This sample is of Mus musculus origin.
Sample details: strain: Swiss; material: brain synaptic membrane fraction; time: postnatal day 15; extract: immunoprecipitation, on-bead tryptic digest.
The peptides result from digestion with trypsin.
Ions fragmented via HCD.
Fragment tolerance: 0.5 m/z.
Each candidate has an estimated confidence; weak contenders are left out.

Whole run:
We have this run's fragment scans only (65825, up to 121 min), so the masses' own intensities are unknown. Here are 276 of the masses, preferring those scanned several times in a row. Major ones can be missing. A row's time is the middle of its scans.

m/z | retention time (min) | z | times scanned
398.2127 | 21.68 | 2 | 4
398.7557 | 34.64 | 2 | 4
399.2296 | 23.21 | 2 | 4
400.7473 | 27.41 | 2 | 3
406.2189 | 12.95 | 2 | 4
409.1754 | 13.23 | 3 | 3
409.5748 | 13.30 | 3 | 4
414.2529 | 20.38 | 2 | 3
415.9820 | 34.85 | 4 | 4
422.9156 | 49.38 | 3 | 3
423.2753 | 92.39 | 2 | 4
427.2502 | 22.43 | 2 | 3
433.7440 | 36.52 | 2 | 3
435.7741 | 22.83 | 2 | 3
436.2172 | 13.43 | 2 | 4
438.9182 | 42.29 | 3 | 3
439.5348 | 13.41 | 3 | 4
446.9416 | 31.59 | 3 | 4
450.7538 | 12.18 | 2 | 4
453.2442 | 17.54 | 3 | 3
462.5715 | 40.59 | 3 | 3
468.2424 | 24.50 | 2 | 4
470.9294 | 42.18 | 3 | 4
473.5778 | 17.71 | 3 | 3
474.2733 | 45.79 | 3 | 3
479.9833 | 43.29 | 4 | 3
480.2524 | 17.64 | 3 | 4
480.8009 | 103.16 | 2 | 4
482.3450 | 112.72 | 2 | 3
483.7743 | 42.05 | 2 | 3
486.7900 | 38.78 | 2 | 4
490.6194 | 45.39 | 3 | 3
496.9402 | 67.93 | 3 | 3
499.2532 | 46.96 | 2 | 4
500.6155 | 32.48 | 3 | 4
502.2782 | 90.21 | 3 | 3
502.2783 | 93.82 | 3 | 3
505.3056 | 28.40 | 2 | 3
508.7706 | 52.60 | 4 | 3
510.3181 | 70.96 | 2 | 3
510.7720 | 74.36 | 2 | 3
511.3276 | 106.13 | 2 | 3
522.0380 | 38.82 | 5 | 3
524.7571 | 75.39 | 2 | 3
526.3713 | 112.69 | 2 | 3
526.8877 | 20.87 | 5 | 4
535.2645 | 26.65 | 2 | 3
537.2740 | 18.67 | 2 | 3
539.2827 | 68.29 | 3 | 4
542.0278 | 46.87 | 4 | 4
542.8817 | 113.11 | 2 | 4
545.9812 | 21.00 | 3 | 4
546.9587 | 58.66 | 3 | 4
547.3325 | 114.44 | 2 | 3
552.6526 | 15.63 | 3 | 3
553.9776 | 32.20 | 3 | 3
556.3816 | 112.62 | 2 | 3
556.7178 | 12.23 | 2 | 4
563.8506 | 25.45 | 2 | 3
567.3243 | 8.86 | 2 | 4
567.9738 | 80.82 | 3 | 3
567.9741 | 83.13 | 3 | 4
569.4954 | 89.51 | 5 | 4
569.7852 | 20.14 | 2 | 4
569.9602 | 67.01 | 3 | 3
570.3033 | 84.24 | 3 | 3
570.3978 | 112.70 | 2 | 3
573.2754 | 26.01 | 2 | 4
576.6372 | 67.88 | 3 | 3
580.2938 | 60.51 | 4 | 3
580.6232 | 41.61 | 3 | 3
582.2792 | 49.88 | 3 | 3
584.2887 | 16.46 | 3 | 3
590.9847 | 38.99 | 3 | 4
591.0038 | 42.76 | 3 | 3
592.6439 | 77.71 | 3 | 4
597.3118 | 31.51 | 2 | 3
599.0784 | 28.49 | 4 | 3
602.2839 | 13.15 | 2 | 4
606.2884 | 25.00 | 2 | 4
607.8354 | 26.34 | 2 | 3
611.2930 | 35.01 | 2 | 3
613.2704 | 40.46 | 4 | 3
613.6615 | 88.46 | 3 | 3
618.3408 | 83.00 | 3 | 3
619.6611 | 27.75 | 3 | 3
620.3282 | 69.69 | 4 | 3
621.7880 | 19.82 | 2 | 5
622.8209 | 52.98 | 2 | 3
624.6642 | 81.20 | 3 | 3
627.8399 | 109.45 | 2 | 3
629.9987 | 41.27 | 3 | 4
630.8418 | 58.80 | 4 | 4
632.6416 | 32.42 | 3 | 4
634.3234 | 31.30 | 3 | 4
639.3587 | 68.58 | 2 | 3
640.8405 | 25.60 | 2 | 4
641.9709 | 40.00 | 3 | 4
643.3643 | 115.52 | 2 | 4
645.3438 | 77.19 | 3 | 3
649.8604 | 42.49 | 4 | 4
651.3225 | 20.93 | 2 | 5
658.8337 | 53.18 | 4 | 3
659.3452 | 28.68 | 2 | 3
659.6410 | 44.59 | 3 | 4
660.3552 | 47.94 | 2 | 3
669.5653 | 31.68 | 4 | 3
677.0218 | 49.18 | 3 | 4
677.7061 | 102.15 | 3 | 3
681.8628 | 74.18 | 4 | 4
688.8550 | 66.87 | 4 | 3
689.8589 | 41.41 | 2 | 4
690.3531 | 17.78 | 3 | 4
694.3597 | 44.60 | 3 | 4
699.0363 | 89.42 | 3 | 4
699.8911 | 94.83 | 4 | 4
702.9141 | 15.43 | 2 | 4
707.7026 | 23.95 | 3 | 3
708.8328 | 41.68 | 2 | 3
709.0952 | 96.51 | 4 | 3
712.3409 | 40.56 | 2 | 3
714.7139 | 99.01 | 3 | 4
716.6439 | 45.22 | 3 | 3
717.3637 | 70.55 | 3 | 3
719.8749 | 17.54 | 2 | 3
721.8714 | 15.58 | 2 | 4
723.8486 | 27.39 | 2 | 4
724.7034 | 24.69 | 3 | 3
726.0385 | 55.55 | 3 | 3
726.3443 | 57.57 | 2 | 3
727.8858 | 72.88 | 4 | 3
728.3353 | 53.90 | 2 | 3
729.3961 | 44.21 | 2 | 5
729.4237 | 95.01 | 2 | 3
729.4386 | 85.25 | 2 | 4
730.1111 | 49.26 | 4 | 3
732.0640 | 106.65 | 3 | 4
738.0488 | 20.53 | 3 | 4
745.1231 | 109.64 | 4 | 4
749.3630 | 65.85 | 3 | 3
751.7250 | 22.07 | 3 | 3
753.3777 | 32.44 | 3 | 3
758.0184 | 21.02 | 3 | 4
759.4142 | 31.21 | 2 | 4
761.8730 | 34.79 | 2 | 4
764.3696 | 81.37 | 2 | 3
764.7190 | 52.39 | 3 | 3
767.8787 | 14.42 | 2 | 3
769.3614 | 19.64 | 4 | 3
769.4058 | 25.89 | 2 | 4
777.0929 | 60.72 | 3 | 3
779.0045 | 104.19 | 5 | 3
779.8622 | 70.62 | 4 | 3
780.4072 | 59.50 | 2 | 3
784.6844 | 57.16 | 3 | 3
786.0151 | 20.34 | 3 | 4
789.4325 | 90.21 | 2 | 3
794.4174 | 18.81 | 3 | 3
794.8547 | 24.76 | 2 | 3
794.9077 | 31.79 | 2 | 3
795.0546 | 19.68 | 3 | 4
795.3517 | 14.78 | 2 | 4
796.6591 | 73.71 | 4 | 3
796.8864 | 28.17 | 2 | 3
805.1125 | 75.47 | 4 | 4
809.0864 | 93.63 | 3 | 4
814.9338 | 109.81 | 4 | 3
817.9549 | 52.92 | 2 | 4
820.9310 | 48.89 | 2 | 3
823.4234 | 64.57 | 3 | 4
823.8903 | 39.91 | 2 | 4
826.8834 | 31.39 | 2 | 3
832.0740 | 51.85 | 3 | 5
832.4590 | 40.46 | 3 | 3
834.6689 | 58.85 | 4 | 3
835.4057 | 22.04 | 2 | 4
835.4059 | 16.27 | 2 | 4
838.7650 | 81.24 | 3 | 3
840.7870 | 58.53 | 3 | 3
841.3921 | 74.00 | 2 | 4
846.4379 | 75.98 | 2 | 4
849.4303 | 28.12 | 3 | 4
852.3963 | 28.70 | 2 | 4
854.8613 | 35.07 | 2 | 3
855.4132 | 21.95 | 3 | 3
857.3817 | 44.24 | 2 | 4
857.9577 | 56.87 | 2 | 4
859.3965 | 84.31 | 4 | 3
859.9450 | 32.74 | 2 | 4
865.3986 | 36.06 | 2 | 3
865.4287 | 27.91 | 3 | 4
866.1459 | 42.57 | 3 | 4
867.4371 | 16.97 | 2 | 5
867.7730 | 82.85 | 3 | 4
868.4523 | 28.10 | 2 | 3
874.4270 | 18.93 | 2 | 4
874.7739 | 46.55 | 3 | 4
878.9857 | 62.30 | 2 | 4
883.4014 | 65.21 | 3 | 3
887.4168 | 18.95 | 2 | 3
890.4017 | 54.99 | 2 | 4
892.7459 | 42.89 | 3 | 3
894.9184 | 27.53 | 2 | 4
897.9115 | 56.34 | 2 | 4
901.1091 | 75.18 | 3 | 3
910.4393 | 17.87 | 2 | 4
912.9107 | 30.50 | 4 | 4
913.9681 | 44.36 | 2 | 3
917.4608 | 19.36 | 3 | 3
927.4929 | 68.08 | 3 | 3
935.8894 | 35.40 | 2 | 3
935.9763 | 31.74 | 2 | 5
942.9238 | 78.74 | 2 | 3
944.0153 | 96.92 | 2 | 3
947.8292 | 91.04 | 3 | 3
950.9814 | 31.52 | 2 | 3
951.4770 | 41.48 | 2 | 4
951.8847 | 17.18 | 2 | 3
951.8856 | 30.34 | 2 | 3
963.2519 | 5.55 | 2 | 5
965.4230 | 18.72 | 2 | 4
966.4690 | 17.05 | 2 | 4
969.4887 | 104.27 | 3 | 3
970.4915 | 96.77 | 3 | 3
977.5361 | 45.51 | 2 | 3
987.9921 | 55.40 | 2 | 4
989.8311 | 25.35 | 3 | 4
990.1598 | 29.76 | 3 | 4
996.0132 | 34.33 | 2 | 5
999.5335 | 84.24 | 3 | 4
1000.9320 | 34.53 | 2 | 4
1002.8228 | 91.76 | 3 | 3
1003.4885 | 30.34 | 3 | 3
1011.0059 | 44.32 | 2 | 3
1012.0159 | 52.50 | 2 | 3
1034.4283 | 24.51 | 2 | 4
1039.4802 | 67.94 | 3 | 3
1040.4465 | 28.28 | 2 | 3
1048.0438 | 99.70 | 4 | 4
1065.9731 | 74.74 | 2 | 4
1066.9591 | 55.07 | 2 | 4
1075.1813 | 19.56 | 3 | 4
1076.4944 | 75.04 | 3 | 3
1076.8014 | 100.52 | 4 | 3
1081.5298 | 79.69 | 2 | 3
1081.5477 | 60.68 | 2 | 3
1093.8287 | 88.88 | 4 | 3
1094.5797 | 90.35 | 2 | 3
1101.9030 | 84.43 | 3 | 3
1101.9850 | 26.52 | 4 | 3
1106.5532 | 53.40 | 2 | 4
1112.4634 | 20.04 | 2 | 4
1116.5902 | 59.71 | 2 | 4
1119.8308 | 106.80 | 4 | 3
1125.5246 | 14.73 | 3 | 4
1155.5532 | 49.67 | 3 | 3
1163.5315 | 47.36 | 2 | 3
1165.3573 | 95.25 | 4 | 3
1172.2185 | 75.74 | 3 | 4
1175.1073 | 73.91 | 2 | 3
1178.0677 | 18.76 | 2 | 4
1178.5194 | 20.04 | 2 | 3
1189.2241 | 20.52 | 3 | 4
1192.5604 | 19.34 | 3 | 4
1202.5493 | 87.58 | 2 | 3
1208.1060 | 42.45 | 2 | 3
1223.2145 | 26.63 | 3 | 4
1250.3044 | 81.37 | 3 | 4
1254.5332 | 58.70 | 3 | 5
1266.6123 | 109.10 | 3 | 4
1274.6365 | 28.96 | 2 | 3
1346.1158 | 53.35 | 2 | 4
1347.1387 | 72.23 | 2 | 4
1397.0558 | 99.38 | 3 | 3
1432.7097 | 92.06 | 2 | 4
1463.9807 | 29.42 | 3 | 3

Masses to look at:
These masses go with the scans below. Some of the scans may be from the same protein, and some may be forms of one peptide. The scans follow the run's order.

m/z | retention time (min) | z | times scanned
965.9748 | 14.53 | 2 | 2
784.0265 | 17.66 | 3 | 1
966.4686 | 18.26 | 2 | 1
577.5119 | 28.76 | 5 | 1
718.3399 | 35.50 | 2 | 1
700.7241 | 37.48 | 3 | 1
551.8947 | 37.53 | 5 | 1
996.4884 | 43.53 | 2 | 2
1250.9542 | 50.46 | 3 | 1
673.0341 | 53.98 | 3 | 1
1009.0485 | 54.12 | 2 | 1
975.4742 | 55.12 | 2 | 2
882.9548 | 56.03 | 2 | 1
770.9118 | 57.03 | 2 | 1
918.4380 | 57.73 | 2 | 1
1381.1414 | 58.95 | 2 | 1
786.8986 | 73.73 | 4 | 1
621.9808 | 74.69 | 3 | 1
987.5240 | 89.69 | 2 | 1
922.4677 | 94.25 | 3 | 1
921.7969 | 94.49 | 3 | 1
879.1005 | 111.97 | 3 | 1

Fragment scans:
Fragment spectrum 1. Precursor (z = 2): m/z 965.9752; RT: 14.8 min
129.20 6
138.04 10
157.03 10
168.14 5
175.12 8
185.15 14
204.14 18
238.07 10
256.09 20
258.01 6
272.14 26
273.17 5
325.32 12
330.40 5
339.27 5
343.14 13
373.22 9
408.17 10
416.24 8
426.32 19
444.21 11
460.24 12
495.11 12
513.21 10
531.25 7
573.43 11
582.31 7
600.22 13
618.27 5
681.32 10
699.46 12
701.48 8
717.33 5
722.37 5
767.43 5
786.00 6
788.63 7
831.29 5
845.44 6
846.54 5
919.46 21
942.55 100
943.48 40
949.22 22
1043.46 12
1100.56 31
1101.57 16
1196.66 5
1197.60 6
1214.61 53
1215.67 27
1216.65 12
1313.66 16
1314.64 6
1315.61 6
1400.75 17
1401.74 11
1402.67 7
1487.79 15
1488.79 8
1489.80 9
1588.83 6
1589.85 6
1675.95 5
Putative IDs:
1) SPASTSSVNGTPGSQLSTPR [0.99]
Source protein: Serine/threonine-protein kinase DCLK1 (Dclk1, Q9JLM8)
Peak annotations: 175.12 = y1; 272.14 = y2; 373.22 = y3; 460.24 = y4; 573.43 = y5; 701.48 = y6; 845.44 = y8; 942.55 = y9; 1043.46 = y10; 1100.56 = y11; 1214.61 = y12; 1313.66 = y13; 1400.75 = y14; 1487.79 = y15; 1588.83 = y16; 1675.95 = y17; 185.15 = b2; 256.09 = b3; 343.14 = b4; 444.21 = b5; 531.25 = b6; 618.27 = b7; 717.33 = b8; 831.29 = b9; 1196.66 = y12-H2O; 1197.60 = y12-NH3; 786.00 = y16-H2O²⁺; 168.14 = b2-NH3; 238.07 = b3-H2O; 426.32 = b5-H2O; 513.21 = b6-H2O; 600.22 = b7-H2O; 699.46 = b8-H2O; 416.24 = a5; 157.03 = a2 or y1-H2O; 943.48 = y9+i; 1101.57 = y11+i; 1215.67 = y12+i; 1314.64 = y13+i; 1401.74 = y14+i; 1488.79 = y15+i; 1589.85 = y16+i

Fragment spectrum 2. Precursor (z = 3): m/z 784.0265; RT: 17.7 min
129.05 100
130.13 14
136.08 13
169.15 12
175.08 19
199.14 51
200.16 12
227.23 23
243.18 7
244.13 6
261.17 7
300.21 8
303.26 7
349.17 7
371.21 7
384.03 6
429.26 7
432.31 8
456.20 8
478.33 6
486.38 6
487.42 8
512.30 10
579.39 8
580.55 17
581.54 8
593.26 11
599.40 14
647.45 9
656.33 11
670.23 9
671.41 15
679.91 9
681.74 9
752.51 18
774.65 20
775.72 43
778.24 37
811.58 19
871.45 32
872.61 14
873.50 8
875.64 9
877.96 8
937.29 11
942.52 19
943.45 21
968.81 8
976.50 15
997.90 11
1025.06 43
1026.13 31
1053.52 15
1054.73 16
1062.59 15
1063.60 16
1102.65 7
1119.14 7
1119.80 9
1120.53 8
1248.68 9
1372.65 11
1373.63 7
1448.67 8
Putative IDs:
1) [+42.0106]-MKPAMETAAEENTEQSQERK [0.98]
Source protein: Neuronal membrane glycoprotein M6-b (Gpm6b, P35803)
Peak annotations: 303.26 = y2; 432.31 = y3; 647.45 = y5; 775.72 = y6; 1248.68 = y10; 1448.67 = y12; 875.64 = y15²⁺; 976.50 = y17²⁺; 1025.06 = y18²⁺; 487.42 = b9²⁺; 129.05 = y1-H2O; 371.21 = a3; 778.24 = p-H2O³⁺

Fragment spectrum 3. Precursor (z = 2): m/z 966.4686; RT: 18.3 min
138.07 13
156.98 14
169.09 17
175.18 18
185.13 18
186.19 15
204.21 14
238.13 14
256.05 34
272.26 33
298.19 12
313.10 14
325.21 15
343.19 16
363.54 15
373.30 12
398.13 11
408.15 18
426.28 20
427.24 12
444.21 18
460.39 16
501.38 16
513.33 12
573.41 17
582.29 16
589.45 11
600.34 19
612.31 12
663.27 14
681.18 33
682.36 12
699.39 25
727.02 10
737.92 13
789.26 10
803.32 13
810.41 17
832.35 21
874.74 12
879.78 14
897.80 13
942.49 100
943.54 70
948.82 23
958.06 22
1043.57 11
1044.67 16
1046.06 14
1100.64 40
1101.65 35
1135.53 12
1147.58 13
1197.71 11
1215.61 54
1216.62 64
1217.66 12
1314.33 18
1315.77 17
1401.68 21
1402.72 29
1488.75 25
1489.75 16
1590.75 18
Against scan 1, the neutral mass is about 0.99 Da heavier. Shared peaks include that scan's y1, y2, y3, y4, y5, y9, y10 and y11.
Putative IDs:
1) SPASTSSVN[+0.9840]GTPGSQLSTPR [0.95]
Source protein: Serine/threonine-protein kinase DCLK1 (Dclk1, Q9JLM8)
Peak annotations: 175.18 = y1; 272.26 = y2; 373.30 = y3; 460.39 = y4; 573.41 = y5; 942.49 = y9; 1043.57 = y10; 1100.64 = y11; 1215.61 = y12; 1401.68 = y14; 1488.75 = y15; 874.74 = y18²⁺; 185.13 = b2; 256.05 = b3; 343.19 = b4; 444.21 = b5; 832.35 = b9; 238.13 = b3-H2O; 325.21 = b4-H2O; 426.28 = b5-H2O; 600.34 = b7-H2O; 699.39 = b8-H2O; 513.33 = b6-H2O or y10-H2O²⁺; 943.54 = y9+i; 1101.65 = y11+i; 1489.75 = y15+i

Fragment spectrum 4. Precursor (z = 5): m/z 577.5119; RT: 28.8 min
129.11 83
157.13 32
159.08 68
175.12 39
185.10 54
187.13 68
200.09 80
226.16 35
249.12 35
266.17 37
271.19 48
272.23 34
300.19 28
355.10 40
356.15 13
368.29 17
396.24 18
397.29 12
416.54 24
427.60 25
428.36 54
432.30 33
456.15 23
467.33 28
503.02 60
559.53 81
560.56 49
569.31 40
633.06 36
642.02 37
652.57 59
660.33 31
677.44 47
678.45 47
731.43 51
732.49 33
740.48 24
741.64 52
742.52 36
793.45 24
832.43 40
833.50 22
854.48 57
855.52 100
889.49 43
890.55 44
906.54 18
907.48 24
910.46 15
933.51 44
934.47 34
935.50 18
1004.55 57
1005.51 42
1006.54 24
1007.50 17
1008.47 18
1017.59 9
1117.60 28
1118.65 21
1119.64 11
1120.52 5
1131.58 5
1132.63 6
Putative IDs:
1) KHFNTGPKPSSTAAGVSVIATTALDKER [0.99]
Source protein: Serine/threonine-protein kinase DCLK1 (Dclk1, Q9JLM8)
Peak annotations: 175.12 = y1; 432.30 = y3; 660.33 = y5; 731.43 = y6; 832.43 = y7; 933.51 = y8; 467.33 = y8²⁺; 1004.55 = y9; 503.02 = y9²⁺; 1117.60 = y10; 559.53 = y10²⁺; 652.57 = y12²⁺; 266.17 = b2; 910.46 = b8; 456.15 = b8²⁺; 642.02 = b12²⁺; 677.44 = b13²⁺; 741.64 = b15²⁺; 157.13 = y1-H2O; 396.24 = b3-NH3; 1017.59 = b21-H2O²⁺; 833.50 = y7+i; 934.47 = y8+i; 1005.51 = y9+i; 1118.65 = y10+i

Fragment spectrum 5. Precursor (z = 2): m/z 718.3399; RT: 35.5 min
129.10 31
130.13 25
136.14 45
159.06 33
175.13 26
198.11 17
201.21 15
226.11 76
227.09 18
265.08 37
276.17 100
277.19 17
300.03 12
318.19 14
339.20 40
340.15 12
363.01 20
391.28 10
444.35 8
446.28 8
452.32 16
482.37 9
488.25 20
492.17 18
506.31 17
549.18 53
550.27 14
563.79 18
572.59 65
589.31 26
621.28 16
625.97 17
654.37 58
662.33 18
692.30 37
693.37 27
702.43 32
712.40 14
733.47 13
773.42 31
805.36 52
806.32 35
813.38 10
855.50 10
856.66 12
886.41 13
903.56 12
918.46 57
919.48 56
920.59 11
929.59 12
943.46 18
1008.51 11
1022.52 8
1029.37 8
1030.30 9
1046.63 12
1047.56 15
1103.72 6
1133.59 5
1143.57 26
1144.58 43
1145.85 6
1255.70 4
Putative IDs:
1) YEPQLLADDDTR [0.99]
Source protein: Protein C1orf43 homolog (Q8R092)
Peak annotations: 175.13 = y1; 276.17 = y2; 391.28 = y3; 506.31 = y4; 621.28 = y5; 692.30 = y6; 805.36 = y7; 918.46 = y8; 1046.63 = y9; 1143.57 = y10; 572.59 = y10²⁺; 488.25 = y4-H2O; 1029.37 = y9-NH3; 1255.70 = y11-NH3; 265.08 = a2

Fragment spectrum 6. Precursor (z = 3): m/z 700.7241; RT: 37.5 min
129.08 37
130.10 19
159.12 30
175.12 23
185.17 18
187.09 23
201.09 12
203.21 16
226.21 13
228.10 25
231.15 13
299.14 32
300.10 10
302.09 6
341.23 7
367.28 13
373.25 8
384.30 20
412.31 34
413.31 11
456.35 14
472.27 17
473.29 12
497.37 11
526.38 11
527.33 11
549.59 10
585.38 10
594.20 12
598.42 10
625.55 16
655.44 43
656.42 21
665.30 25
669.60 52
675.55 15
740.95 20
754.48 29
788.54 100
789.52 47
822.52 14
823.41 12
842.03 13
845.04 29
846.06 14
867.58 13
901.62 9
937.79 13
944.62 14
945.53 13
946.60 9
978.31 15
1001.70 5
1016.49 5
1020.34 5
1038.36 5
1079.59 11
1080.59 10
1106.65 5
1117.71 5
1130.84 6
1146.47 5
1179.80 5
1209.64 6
Putative IDs:
1) GGLALLPKDEQSHVGAAPALR [0.99]
Source protein: Capping protein inhibiting regulator of actin like (Cracdl, E9Q3M9)
Peak annotations: 175.12 = y1; 456.35 = y4; 527.33 = y5; 598.42 = y6; 655.44 = y7; 754.48 = y8; 1106.65 = y11; 788.54 = y15²⁺; 845.04 = y16²⁺; 901.62 = y17²⁺; 228.10 = b3; 299.14 = b4; 412.31 = b5; 1209.64 = b12; 341.23 = y3-H2O; 384.30 = a5; 497.37 = a6; 413.31 = b5+i; 656.42 = y7+i

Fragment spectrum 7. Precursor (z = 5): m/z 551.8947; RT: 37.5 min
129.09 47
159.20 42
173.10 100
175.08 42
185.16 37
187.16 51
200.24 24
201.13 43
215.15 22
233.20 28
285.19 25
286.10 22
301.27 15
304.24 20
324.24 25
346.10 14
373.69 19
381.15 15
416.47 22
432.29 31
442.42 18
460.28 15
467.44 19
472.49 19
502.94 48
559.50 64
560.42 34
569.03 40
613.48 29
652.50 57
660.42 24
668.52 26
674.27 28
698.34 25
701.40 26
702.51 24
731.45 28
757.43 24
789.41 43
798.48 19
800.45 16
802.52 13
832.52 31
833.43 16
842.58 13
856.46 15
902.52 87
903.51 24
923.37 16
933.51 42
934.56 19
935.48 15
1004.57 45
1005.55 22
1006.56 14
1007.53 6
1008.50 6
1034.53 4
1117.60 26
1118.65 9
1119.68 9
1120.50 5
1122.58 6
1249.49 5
Against scan 4, this peptide measures about 128.09 Da lighter. The peaks in common include that scan's y7, y8, y8²⁺, y9, y9²⁺, y10, y10²⁺ and y12²⁺. Shifted by that mass, divided by the ion's charge: that scan's b13²⁺ to 613.48 (b12²⁺ here).
Putative IDs:
1) HFNTGPKPSSTAAGVSVIATTALDKER [0.99]
Source protein: Serine/threonine-protein kinase DCLK1 (Dclk1, Q9JLM8)
Peak annotations: 175.08 = y1; 304.24 = y2; 432.29 = y3; 660.42 = y5; 731.45 = y6; 832.52 = y7; 933.51 = y8; 467.44 = y8²⁺; 1004.57 = y9; 502.94 = y9²⁺; 1117.60 = y10; 559.50 = y10²⁺; 652.50 = y12²⁺; 285.19 = b2; 200.24 = b3²⁺; 613.48 = b12²⁺; 381.15 = b3-H2O; 668.52 = b14-H2O²⁺; 833.43 = y7+i; 934.56 = y8+i; 1005.55 = y9+i; 1118.65 = y10+i

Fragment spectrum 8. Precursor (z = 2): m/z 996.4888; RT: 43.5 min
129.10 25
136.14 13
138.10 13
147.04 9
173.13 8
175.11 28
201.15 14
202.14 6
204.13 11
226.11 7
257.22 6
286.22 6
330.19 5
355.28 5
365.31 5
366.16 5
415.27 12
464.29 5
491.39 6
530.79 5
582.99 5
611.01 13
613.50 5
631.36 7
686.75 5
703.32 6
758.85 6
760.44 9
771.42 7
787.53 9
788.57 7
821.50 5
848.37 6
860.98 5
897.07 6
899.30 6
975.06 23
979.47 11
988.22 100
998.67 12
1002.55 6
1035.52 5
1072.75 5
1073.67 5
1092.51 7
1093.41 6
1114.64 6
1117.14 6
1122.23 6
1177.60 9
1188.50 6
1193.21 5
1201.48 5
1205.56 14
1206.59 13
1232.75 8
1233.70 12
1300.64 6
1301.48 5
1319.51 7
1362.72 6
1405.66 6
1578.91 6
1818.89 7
Putative IDs:
1) REESEEGFQIPATITER [0.90]
Source protein: Serine/threonine-protein kinase DCLK1 (Dclk1, Q9JLM8)
Peak annotations: 175.11 = y1; 787.53 = y7; 1232.75 = y11; 415.27 = b3; 631.36 = b5; 760.44 = b6; 1092.51 = b9; 1205.56 = b10; 1818.89 = y16-NH3; 1188.50 = b10-NH3; 129.10 = a1; 1177.60 = a10; 1093.41 = b9+i

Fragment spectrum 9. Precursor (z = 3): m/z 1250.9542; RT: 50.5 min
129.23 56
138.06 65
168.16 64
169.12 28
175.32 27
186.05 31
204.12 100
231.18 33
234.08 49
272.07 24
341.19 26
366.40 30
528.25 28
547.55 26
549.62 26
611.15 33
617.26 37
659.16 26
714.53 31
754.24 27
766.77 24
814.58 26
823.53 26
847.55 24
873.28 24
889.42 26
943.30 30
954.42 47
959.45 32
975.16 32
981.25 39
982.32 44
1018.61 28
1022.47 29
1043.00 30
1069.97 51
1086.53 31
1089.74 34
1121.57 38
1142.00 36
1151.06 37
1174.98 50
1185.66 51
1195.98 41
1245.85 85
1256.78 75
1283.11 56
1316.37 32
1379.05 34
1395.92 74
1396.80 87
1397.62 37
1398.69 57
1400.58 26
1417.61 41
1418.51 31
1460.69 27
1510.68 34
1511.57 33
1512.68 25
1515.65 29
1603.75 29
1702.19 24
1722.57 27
Putative IDs:
1) TEVSEANTEPEPVKPEGLVVNGKEEEPSVEEALSK [0.90]
Source protein: Beta-adducin (Add2, Q9QYB8)
Peak annotations: 234.08 = y2; 547.55 = y5; 959.45 = y9; 766.77 = y14²⁺; 873.28 = y16²⁺; 1283.11 = y24²⁺; 1395.92 = y26²⁺; 1460.69 = y27²⁺; 1510.68 = y28²⁺; 1603.75 = y30²⁺; 231.18 = b2; 617.26 = b6; 366.40 = b7²⁺; 954.42 = b18²⁺; 1396.80 = b26²⁺; 528.25 = b5-H2O; 823.53 = y15²⁺ or y23³⁺

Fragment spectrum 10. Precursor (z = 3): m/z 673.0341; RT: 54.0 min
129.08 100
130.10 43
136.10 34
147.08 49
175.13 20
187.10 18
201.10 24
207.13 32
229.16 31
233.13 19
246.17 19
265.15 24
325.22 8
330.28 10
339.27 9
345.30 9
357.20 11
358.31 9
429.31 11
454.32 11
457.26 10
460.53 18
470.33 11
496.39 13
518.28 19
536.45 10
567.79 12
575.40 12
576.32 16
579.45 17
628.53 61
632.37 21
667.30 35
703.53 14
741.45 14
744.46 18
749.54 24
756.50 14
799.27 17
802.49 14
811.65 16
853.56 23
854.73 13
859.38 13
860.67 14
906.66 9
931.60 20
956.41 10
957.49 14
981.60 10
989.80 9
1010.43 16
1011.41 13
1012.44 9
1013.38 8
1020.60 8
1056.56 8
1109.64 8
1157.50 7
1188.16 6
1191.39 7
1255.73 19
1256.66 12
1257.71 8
Putative IDs:
1) EYKDIIPNIEKVDDVVK [0.99]
Source protein: Small ribosomal subunit protein uS15m (Mrps15, Q9DC71)
Peak annotations: 147.08 = y1; 246.17 = y2; 345.30 = y3; 460.53 = y4; 575.40 = y5; 802.49 = y7; 931.60 = y8; 1255.73 = y11; 628.53 = y11²⁺; 741.45 = y13²⁺; 799.27 = y14²⁺; 536.45 = b4; 325.22 = b5²⁺; 859.38 = b7; 129.08 = y1-H2O; 229.16 = y2-NH3; 518.28 = b4-H2O; 632.37 = b5-NH3; 744.46 = b6-H2O; 265.15 = a2; 457.26 = y12³⁺ or y8-H2O²⁺; 667.30 = p-H2O³⁺; 136.10 = Y immonium; 1256.66 = y11+i

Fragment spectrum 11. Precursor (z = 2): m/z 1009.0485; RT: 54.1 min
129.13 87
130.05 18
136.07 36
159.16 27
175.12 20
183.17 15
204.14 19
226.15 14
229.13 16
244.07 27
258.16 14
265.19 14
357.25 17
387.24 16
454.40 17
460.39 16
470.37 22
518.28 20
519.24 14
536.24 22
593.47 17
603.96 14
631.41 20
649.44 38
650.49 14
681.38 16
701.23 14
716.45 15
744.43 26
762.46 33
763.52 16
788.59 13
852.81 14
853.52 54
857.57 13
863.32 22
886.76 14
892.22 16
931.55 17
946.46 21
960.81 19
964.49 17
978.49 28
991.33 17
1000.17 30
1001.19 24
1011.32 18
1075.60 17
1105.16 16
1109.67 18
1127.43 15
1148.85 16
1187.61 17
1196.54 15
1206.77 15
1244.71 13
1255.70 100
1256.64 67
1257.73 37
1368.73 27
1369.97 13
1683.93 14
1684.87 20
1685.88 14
The same neutral mass as scan 10, at another charge and at about the same time. The peaks in common include that scan's b4, y4, y8 and y11.
Putative IDs:
1) EYKDIIPNIEKVDDVVK [0.90]
Source protein: Small ribosomal subunit protein uS15m (Mrps15, Q9DC71)
Peak annotations: 460.39 = y4; 931.55 = y8; 1255.70 = y11; 1368.73 = y12; 536.24 = b4; 649.44 = b5; 762.46 = b6; 129.13 = y1-H2O; 229.13 = y2-NH3; 518.28 = b4-H2O; 631.41 = b5-H2O; 744.43 = b6-H2O; 265.19 = a2; 1187.61 = a10; 1000.17 = p-H2O²⁺; 136.07 = Y immonium; 650.49 = b5+i; 763.52 = b6+i; 1256.64 = y11+i

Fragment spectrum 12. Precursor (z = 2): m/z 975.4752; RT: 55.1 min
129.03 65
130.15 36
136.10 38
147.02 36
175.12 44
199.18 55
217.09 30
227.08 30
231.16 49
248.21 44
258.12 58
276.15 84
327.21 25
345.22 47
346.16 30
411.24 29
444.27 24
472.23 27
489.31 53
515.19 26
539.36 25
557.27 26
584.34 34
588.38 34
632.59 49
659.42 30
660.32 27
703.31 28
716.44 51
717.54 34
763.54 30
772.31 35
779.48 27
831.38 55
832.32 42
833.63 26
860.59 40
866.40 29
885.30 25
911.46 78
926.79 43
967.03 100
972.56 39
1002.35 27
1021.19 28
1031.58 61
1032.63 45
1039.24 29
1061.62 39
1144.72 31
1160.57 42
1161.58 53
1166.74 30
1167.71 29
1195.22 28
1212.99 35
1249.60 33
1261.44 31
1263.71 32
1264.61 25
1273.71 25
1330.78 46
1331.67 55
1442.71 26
Putative IDs:
1) QFSEQGLESIDGAVNVEK [0.99]
Source protein: Double-stranded RNA-binding protein Staufen homolog 2 (Stau2, Q8CJ67)
Peak annotations: 147.02 = y1; 489.31 = y4; 588.38 = y5; 659.42 = y6; 716.44 = y7; 831.38 = y8; 1031.58 = y10; 1160.57 = y11; 1273.71 = y12; 1330.78 = y13; 911.46 = y17²⁺; 129.03 = y1-H2O; 472.23 = y4-NH3; 258.12 = b2-H2O; 345.22 = b3-H2O; 772.31 = b7-H2O; 248.21 = a2; 276.15 = y2 or b2; 1032.63 = y10+i

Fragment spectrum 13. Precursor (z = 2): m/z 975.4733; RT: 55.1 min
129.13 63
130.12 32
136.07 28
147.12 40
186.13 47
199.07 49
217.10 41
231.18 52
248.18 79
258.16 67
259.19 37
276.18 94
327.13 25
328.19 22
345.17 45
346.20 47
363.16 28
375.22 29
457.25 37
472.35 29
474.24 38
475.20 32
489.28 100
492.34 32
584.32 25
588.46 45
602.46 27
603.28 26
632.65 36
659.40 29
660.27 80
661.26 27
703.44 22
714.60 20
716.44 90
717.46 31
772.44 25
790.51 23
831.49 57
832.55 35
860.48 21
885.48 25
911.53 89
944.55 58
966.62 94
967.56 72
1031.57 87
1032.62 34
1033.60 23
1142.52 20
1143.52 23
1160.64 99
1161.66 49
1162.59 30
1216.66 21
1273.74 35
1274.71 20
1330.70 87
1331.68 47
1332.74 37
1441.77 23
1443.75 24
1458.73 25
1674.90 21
The same precursor as scan 12 and at about the same time. Recurring here: that scan's y6, y7, y8, y10, y11, y12, y13 and y17²⁺.
Putative IDs:
1) QFSEQGLESIDGAVNVEK [0.99]
Source protein: Double-stranded RNA-binding protein Staufen homolog 2 (Stau2, Q8CJ67)
Peak annotations: 147.12 = y1; 375.22 = y3; 489.28 = y4; 588.46 = y5; 659.40 = y6; 716.44 = y7; 831.49 = y8; 944.55 = y9; 1031.57 = y10; 1160.64 = y11; 1273.74 = y12; 1330.70 = y13; 1458.73 = y14; 1674.90 = y16; 911.53 = y17²⁺; 363.16 = b3; 492.34 = b4; 790.51 = b7; 129.13 = y1-H2O; 472.35 = y4-NH3; 1142.52 = y11-H2O; 1143.52 = y11-NH3; 1441.77 = y14-NH3; 258.16 = b2-H2O; 345.17 = b3-H2O; 346.20 = b3-NH3; 474.24 = b4-H2O; 660.27 = b6-NH3; 772.44 = b7-H2O; 1216.66 = b11-H2O; 1443.75 = b14-H2O; 248.18 = a2; 276.18 = y2 or b2; 966.62 = p-H2O²⁺; 661.26 = b6-NH3+i; 717.46 = y7+i; 832.55 = y8+i; 1032.62 = y10+i; 1161.66 = y11+i; 1274.71 = y12+i; 1331.68 = y13+i

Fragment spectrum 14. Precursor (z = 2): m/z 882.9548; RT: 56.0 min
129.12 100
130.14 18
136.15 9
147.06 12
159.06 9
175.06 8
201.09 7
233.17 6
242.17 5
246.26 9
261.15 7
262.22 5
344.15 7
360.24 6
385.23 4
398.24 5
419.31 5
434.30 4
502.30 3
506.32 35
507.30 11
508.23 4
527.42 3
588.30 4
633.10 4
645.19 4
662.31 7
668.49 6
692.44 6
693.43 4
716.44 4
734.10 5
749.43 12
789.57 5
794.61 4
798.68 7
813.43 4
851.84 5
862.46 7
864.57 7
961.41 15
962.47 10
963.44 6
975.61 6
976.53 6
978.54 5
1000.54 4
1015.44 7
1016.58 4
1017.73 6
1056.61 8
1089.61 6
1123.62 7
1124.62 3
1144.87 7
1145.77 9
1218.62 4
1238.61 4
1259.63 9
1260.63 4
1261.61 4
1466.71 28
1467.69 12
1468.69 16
Putative IDs:
1) GLKPMDFNGLADPYVK [0.98]
Source protein: Double C2-like domain-containing protein alpha (Doc2a, Q7TNF0)
Peak annotations: 147.06 = y1; 246.26 = y2; 506.32 = y4; 692.44 = y6; 862.46 = y8; 1123.62 = y10; 1238.61 = y11; 1466.71 = y13; 527.42 = b5; 1259.63 = b12; 129.12 = y1-H2O; 1056.61 = b10-NH3; 136.15 = Y immonium; 507.30 = y4+i; 1124.62 = y10+i; 1260.63 = b12+i; 1467.69 = y13+i

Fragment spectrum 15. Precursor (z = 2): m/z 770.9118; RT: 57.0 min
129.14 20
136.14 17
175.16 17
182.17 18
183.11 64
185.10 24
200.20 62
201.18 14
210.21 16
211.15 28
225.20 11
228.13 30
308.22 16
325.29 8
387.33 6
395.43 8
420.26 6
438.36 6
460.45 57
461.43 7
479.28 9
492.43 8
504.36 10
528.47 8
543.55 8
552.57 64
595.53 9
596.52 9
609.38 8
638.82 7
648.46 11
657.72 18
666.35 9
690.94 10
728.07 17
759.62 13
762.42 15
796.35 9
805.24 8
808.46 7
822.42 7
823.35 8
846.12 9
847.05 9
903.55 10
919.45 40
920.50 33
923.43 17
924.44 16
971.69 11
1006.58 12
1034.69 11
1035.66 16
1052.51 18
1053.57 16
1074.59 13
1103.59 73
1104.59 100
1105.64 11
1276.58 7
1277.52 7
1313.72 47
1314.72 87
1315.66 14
Putative IDs:
1) QVPLPSPSSMSAALR [0.99]
Source protein: Double C2-like domain-containing protein alpha (Doc2a, Q7TNF0)
Peak annotations: 175.16 = y1; 648.46 = y6; 822.42 = y8; 919.45 = y9; 460.45 = y9²⁺; 1103.59 = y11; 552.57 = y11²⁺; 1313.72 = y13; 228.13 = b2; 325.29 = b3; 438.36 = b4; 210.21 = b2-H2O; 211.15 = b2-NH3; 308.22 = b3-NH3; 420.26 = b4-H2O; 200.20 = a2; 1006.58 = y10 or b10-H2O

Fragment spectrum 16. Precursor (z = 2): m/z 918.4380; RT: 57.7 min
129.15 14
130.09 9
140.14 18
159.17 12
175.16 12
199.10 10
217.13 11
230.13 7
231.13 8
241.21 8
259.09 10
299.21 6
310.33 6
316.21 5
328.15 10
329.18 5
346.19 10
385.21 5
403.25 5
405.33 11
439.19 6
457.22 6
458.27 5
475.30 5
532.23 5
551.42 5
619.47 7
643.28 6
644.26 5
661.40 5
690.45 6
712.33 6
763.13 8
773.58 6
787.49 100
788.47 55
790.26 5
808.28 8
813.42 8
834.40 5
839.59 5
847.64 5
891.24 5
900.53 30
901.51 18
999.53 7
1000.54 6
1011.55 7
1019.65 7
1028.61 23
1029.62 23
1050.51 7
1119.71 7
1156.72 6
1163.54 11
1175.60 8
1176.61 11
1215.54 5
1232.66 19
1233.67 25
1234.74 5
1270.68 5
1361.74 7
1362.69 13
Against scan 8, the neutral mass is about 156.10 Da lighter. Recurring here: that scan's y1, y7 and y11. Shifted by that mass: scan 8's b3 to 259.09 (b2 here), b5 to 475.30 (b4 here).
Putative IDs:
1) EESEEGFQIPATITER [0.99]
Source protein: Serine/threonine-protein kinase DCLK1 (Dclk1, Q9JLM8)
Peak annotations: 175.16 = y1; 405.33 = y3; 619.47 = y5; 690.45 = y6; 787.49 = y7; 900.53 = y8; 1028.61 = y9; 1175.60 = y10; 1232.66 = y11; 1361.74 = y12; 259.09 = b2; 346.19 = b3; 475.30 = b4; 661.40 = b6; 808.28 = b7; 1011.55 = y9-NH3; 241.21 = b2-H2O; 328.15 = b3-H2O; 457.22 = b4-H2O; 643.28 = b6-H2O; 790.26 = b7-H2O; 231.13 = a2; 788.47 = y7+i; 901.51 = y8+i

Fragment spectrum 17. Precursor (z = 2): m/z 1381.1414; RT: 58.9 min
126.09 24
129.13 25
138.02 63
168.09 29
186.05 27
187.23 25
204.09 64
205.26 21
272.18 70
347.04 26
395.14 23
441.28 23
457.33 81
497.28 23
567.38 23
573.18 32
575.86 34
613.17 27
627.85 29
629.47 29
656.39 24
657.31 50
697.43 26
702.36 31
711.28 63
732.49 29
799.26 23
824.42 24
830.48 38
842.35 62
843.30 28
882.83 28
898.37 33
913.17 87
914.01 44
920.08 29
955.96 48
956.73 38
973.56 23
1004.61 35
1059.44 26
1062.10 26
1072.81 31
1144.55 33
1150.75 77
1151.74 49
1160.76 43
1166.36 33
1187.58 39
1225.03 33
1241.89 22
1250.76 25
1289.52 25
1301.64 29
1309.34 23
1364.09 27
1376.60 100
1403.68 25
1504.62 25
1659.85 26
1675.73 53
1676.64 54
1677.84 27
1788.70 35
Putative IDs:
1) LTLSGSDSVILGDTTNGANDEEDGQPR [0.90]
Source protein: Serine incorporator 3 (Serinc3, Q9QZI9)
Peak annotations: 272.18 = y2; 457.33 = y4; 830.48 = y7; 1059.44 = y9; 1187.58 = y11; 1301.64 = y12; 1675.73 = y16; 1788.70 = y17; 973.56 = b10; 656.39 = b7-H2O; 1676.64 = y16+i

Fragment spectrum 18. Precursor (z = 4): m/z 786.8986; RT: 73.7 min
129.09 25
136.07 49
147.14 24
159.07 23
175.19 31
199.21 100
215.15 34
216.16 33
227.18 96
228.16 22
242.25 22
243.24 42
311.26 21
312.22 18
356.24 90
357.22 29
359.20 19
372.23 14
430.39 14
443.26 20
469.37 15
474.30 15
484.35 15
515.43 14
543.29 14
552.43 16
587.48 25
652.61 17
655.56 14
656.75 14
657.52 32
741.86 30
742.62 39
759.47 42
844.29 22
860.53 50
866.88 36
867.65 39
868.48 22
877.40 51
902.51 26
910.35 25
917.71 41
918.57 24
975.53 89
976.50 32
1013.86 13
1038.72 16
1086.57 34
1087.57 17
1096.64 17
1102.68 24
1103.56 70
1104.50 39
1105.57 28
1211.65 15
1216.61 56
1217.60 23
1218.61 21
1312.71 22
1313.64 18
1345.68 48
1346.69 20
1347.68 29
Putative IDs:
1) NTLNPVWNEELTYSGITDDDITHKVLR picked at isotope +1 [0.98]
Source protein: Double C2-like domain-containing protein alpha (Doc2a, Q7TNF0)
Peak annotations: 175.19 = y1; 515.43 = y4; 652.61 = y5; 1096.64 = y9; 1211.65 = y10; 1312.71 = y11; 741.86 = y13²⁺; 917.71 = y16²⁺; 1038.72 = y18²⁺; 443.26 = b4; 311.26 = b3-H2O; 866.88 = y15²⁺ or y7; 136.07 = Y immonium; 159.07 = W immonium; 1313.64 = y11+i

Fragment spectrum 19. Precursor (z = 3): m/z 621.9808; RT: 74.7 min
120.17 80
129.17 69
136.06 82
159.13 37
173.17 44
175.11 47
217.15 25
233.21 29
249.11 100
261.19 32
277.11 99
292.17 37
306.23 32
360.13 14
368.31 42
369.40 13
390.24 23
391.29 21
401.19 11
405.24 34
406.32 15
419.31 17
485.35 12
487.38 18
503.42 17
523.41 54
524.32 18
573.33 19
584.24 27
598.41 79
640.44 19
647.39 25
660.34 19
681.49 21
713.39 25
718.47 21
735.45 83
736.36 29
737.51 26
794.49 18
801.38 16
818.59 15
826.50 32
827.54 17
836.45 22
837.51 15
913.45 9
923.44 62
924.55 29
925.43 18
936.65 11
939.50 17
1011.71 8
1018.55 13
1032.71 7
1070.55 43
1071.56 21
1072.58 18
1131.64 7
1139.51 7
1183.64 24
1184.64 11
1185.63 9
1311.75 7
Putative IDs:
1) FELYQLFSTPDYGKR [0.99]
Source protein: E3 ubiquitin-protein ligase UBR2 (Ubr2, Q6WKZ8)
Peak annotations: 175.11 = y1; 360.13 = y3; 523.41 = y4; 735.45 = y6; 368.31 = y6²⁺; 836.45 = y7; 923.44 = y8; 1070.55 = y9; 1183.64 = y10; 1311.75 = y11; 573.33 = y14³⁺; 277.11 = b2; 390.24 = b3; 647.39 = y11-H2O²⁺; 249.11 = a2; 794.49 = b6 or y13²⁺; 120.17 = F immonium; 136.06 = Y immonium; 524.32 = y4+i; 736.36 = y6+i; 924.55 = y8+i; 1071.56 = y9+i; 1184.64 = y10+i

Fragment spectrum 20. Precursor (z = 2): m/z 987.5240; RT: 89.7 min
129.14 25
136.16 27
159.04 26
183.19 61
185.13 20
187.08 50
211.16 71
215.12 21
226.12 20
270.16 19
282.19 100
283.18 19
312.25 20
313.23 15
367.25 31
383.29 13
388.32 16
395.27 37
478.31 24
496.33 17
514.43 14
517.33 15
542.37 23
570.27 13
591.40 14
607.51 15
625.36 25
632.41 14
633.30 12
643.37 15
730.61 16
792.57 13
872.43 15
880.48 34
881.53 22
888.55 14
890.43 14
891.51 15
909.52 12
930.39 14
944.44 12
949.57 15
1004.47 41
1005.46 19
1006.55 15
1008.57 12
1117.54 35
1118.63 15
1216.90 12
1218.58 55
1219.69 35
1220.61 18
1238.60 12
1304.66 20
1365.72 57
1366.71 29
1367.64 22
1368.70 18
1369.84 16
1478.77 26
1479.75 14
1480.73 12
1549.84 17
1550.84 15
Putative IDs:
1) TIPLALFTINEEDELQK [0.99]
Source protein: Microtubule-associated protein 7 (Map7, A0A1L1SUN4)
Peak annotations: 388.32 = y3; 517.33 = y4; 632.41 = y5; 890.43 = y7; 1004.47 = y8; 1117.54 = y9; 1218.58 = y10; 1365.72 = y11; 1478.77 = y12; 1549.84 = y13; 880.48 = y15²⁺; 215.12 = b2; 312.25 = b3; 496.33 = b5; 129.14 = y1-H2O; 872.43 = y7-H2O; 478.31 = b5-H2O; 591.40 = b6-H2O; 187.08 = a2; 1005.46 = y8+i; 1118.63 = y9+i; 1219.69 = y10+i; 1366.71 = y11+i; 1479.75 = y12+i; 1550.84 = y13+i

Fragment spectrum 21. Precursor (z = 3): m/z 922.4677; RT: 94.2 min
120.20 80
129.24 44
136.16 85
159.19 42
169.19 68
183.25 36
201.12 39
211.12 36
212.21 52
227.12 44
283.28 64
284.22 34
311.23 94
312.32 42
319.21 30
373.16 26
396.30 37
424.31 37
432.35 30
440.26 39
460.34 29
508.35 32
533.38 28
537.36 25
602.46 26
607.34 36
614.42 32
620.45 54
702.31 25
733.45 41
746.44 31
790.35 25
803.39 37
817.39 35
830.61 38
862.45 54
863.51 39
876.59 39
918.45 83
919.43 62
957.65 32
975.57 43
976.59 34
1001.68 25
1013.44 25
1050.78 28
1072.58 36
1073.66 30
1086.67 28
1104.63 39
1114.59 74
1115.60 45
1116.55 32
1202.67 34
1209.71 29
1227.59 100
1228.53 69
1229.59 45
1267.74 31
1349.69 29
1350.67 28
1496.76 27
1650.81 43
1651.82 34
Putative IDs:
1) KTLNPEFNEEFFYEIELSTLATK picked at isotope +2 [0.99]
Source protein: Double C2-like domain-containing protein alpha (Doc2a, Q7TNF0)
Peak annotations: 319.21 = y3; 432.35 = y4; 533.38 = y5; 620.45 = y6; 733.45 = y7; 862.45 = y8; 975.57 = y9; 1104.63 = y10; 1202.67 = b10; 1349.69 = b11; 1496.76 = b12; 830.61 = b13²⁺; 1072.58 = b17²⁺; 1086.67 = y10-H2O; 440.26 = b4-NH3; 537.36 = b9²⁺ or b5-NH3; 1267.74 = y21²⁺ or y11; 120.20 = F immonium; 136.16 = Y immonium; 863.51 = y8+i; 1350.67 = b11+i

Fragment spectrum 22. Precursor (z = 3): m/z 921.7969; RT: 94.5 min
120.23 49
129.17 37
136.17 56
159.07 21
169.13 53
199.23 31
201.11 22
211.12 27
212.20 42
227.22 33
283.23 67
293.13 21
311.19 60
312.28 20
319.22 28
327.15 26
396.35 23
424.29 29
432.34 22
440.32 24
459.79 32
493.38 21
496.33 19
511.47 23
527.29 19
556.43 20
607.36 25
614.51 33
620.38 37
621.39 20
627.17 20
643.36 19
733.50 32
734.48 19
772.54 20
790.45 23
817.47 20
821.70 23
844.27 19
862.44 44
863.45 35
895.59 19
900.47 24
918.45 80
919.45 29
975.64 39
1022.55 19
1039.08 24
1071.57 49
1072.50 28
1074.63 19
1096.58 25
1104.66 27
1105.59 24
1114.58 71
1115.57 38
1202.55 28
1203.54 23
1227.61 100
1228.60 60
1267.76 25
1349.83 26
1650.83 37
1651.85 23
Putative IDs:
1) KTLNPEFNEEFFYEIELSTLATK [0.99]
Source protein: Double C2-like domain-containing protein alpha (Doc2a, Q7TNF0)
Peak annotations: 319.22 = y3; 432.34 = y4; 620.38 = y6; 733.50 = y7; 862.44 = y8; 975.64 = y9; 1104.66 = y10; 1202.55 = b10; 1349.83 = b11; 129.17 = y1-H2O; 772.54 = y13-H2O²⁺; 1096.58 = y18-H2O²⁺; 212.20 = b2-H2O; 440.32 = b4-NH3; 821.70 = b13-H2O²⁺; 1267.76 = y11 or y21²⁺; 120.23 = F immonium; 136.17 = Y immonium; 621.39 = y6+i; 734.48 = y7+i; 1203.54 = b10+i

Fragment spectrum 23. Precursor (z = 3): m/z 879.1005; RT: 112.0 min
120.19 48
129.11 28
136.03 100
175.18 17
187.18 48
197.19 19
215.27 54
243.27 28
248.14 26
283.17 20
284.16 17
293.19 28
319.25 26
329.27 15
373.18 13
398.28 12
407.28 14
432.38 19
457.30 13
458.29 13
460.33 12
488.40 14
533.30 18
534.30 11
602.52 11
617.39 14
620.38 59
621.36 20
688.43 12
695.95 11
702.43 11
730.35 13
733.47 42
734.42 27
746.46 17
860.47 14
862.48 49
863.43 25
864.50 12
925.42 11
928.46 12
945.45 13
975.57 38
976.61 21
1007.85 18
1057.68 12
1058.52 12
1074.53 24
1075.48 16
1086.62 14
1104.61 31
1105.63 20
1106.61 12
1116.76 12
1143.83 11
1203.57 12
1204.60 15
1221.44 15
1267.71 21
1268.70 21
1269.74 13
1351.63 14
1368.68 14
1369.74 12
Against scan 22, this peptide measures about 128.09 Da lighter. Recurring here: scan 22's y3, y4, y6, y7, y8, y9 and y10. Moved by the same mass: that scan's b10 to 1074.53 (b9 here), b11 to 1221.44 (b10 here).
Putative IDs:
1) TLNPEFNEEFFYEIELSTLATK [0.99]
Source protein: Double C2-like domain-containing protein alpha (Doc2a, Q7TNF0)
Peak annotations: 248.14 = y2; 319.25 = y3; 432.38 = y4; 533.30 = y5; 620.38 = y6; 733.47 = y7; 862.48 = y8; 975.57 = y9; 488.40 = y9²⁺; 1104.61 = y10; 1267.71 = y11; 215.27 = b2; 329.27 = b3; 702.43 = b6; 945.45 = b8; 1074.53 = b9; 1221.44 = b10; 1368.68 = b11; 129.11 = y1-H2O; 1086.62 = y10-H2O; 197.19 = b2-H2O; 928.46 = b8-NH3; 1203.57 = b10-H2O; 1204.60 = b10-NH3; 1351.63 = b11-NH3; 187.18 = a2; 398.28 = a4; 120.19 = F immonium; 136.03 = Y immonium; 621.36 = y6+i; 863.43 = y8+i; 976.61 = y9+i; 1075.48 = b9+i; 1268.70 = y11+i; 1369.74 = b11+i

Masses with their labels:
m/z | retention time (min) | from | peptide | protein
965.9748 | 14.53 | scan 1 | SPASTSSVNGTPGSQLSTPR | Dclk1
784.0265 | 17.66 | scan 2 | [+42.0106]-MKPAMETAAEENTEQSQERK | Gpm6b
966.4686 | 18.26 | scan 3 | SPASTSSVN[+0.9840]GTPGSQLSTPR | Dclk1
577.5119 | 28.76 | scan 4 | KHFNTGPKPSSTAAGVSVIATTALDKER | Dclk1
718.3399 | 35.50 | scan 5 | YEPQLLADDDTR | Protein C1orf43 homolog (Q8R092)
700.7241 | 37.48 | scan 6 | GGLALLPKDEQSHVGAAPALR | Cracdl
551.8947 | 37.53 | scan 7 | HFNTGPKPSSTAAGVSVIATTALDKER | Dclk1
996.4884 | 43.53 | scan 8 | REESEEGFQIPATITER | Dclk1
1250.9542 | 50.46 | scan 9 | TEVSEANTEPEPVKPEGLVVNGKEEEPSVEEALSK | Add2
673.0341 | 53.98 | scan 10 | EYKDIIPNIEKVDDVVK | Mrps15
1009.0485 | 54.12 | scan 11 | EYKDIIPNIEKVDDVVK | Mrps15
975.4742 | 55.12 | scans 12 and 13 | QFSEQGLESIDGAVNVEK | Stau2
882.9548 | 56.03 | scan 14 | GLKPMDFNGLADPYVK | Doc2a
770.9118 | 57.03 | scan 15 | QVPLPSPSSMSAALR | Doc2a
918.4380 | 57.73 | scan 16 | EESEEGFQIPATITER | Dclk1
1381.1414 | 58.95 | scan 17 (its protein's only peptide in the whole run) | LTLSGSDSVILGDTTNGANDEEDGQPR | Serinc3 (rests on one peptide)
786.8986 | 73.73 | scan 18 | NTLNPVWNEELTYSGITDDDITHKVLR picked at isotope +1 | Doc2a
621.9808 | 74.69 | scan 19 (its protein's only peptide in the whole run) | FELYQLFSTPDYGKR | Ubr2 (rests on one peptide)
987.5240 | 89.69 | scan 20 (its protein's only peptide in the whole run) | TIPLALFTINEEDELQK | Map7 (rests on one peptide)
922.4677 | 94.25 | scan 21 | KTLNPEFNEEFFYEIELSTLATK picked at isotope +2 | Doc2a
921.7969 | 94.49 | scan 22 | KTLNPEFNEEFFYEIELSTLATK | Doc2a
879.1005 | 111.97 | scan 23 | TLNPEFNEEFFYEIELSTLATK | Doc2a

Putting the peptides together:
- Scans 1, 3, 4, 7, 8 and 16: 5 peptides of Serine/threonine-protein kinase DCLK1 (Dclk1, Q9JLM8). These scans cover residues 307-326, 389-405 and 683-710 of its 756 residues.
- Scans 14, 15, 18, 21, 22 and 23: 5 peptides of Double C2-like domain-containing protein alpha (Doc2a, Q7TNF0). These scans cover residues 120-135, 155-181, 221-235 and 317-339 of its 405 residues.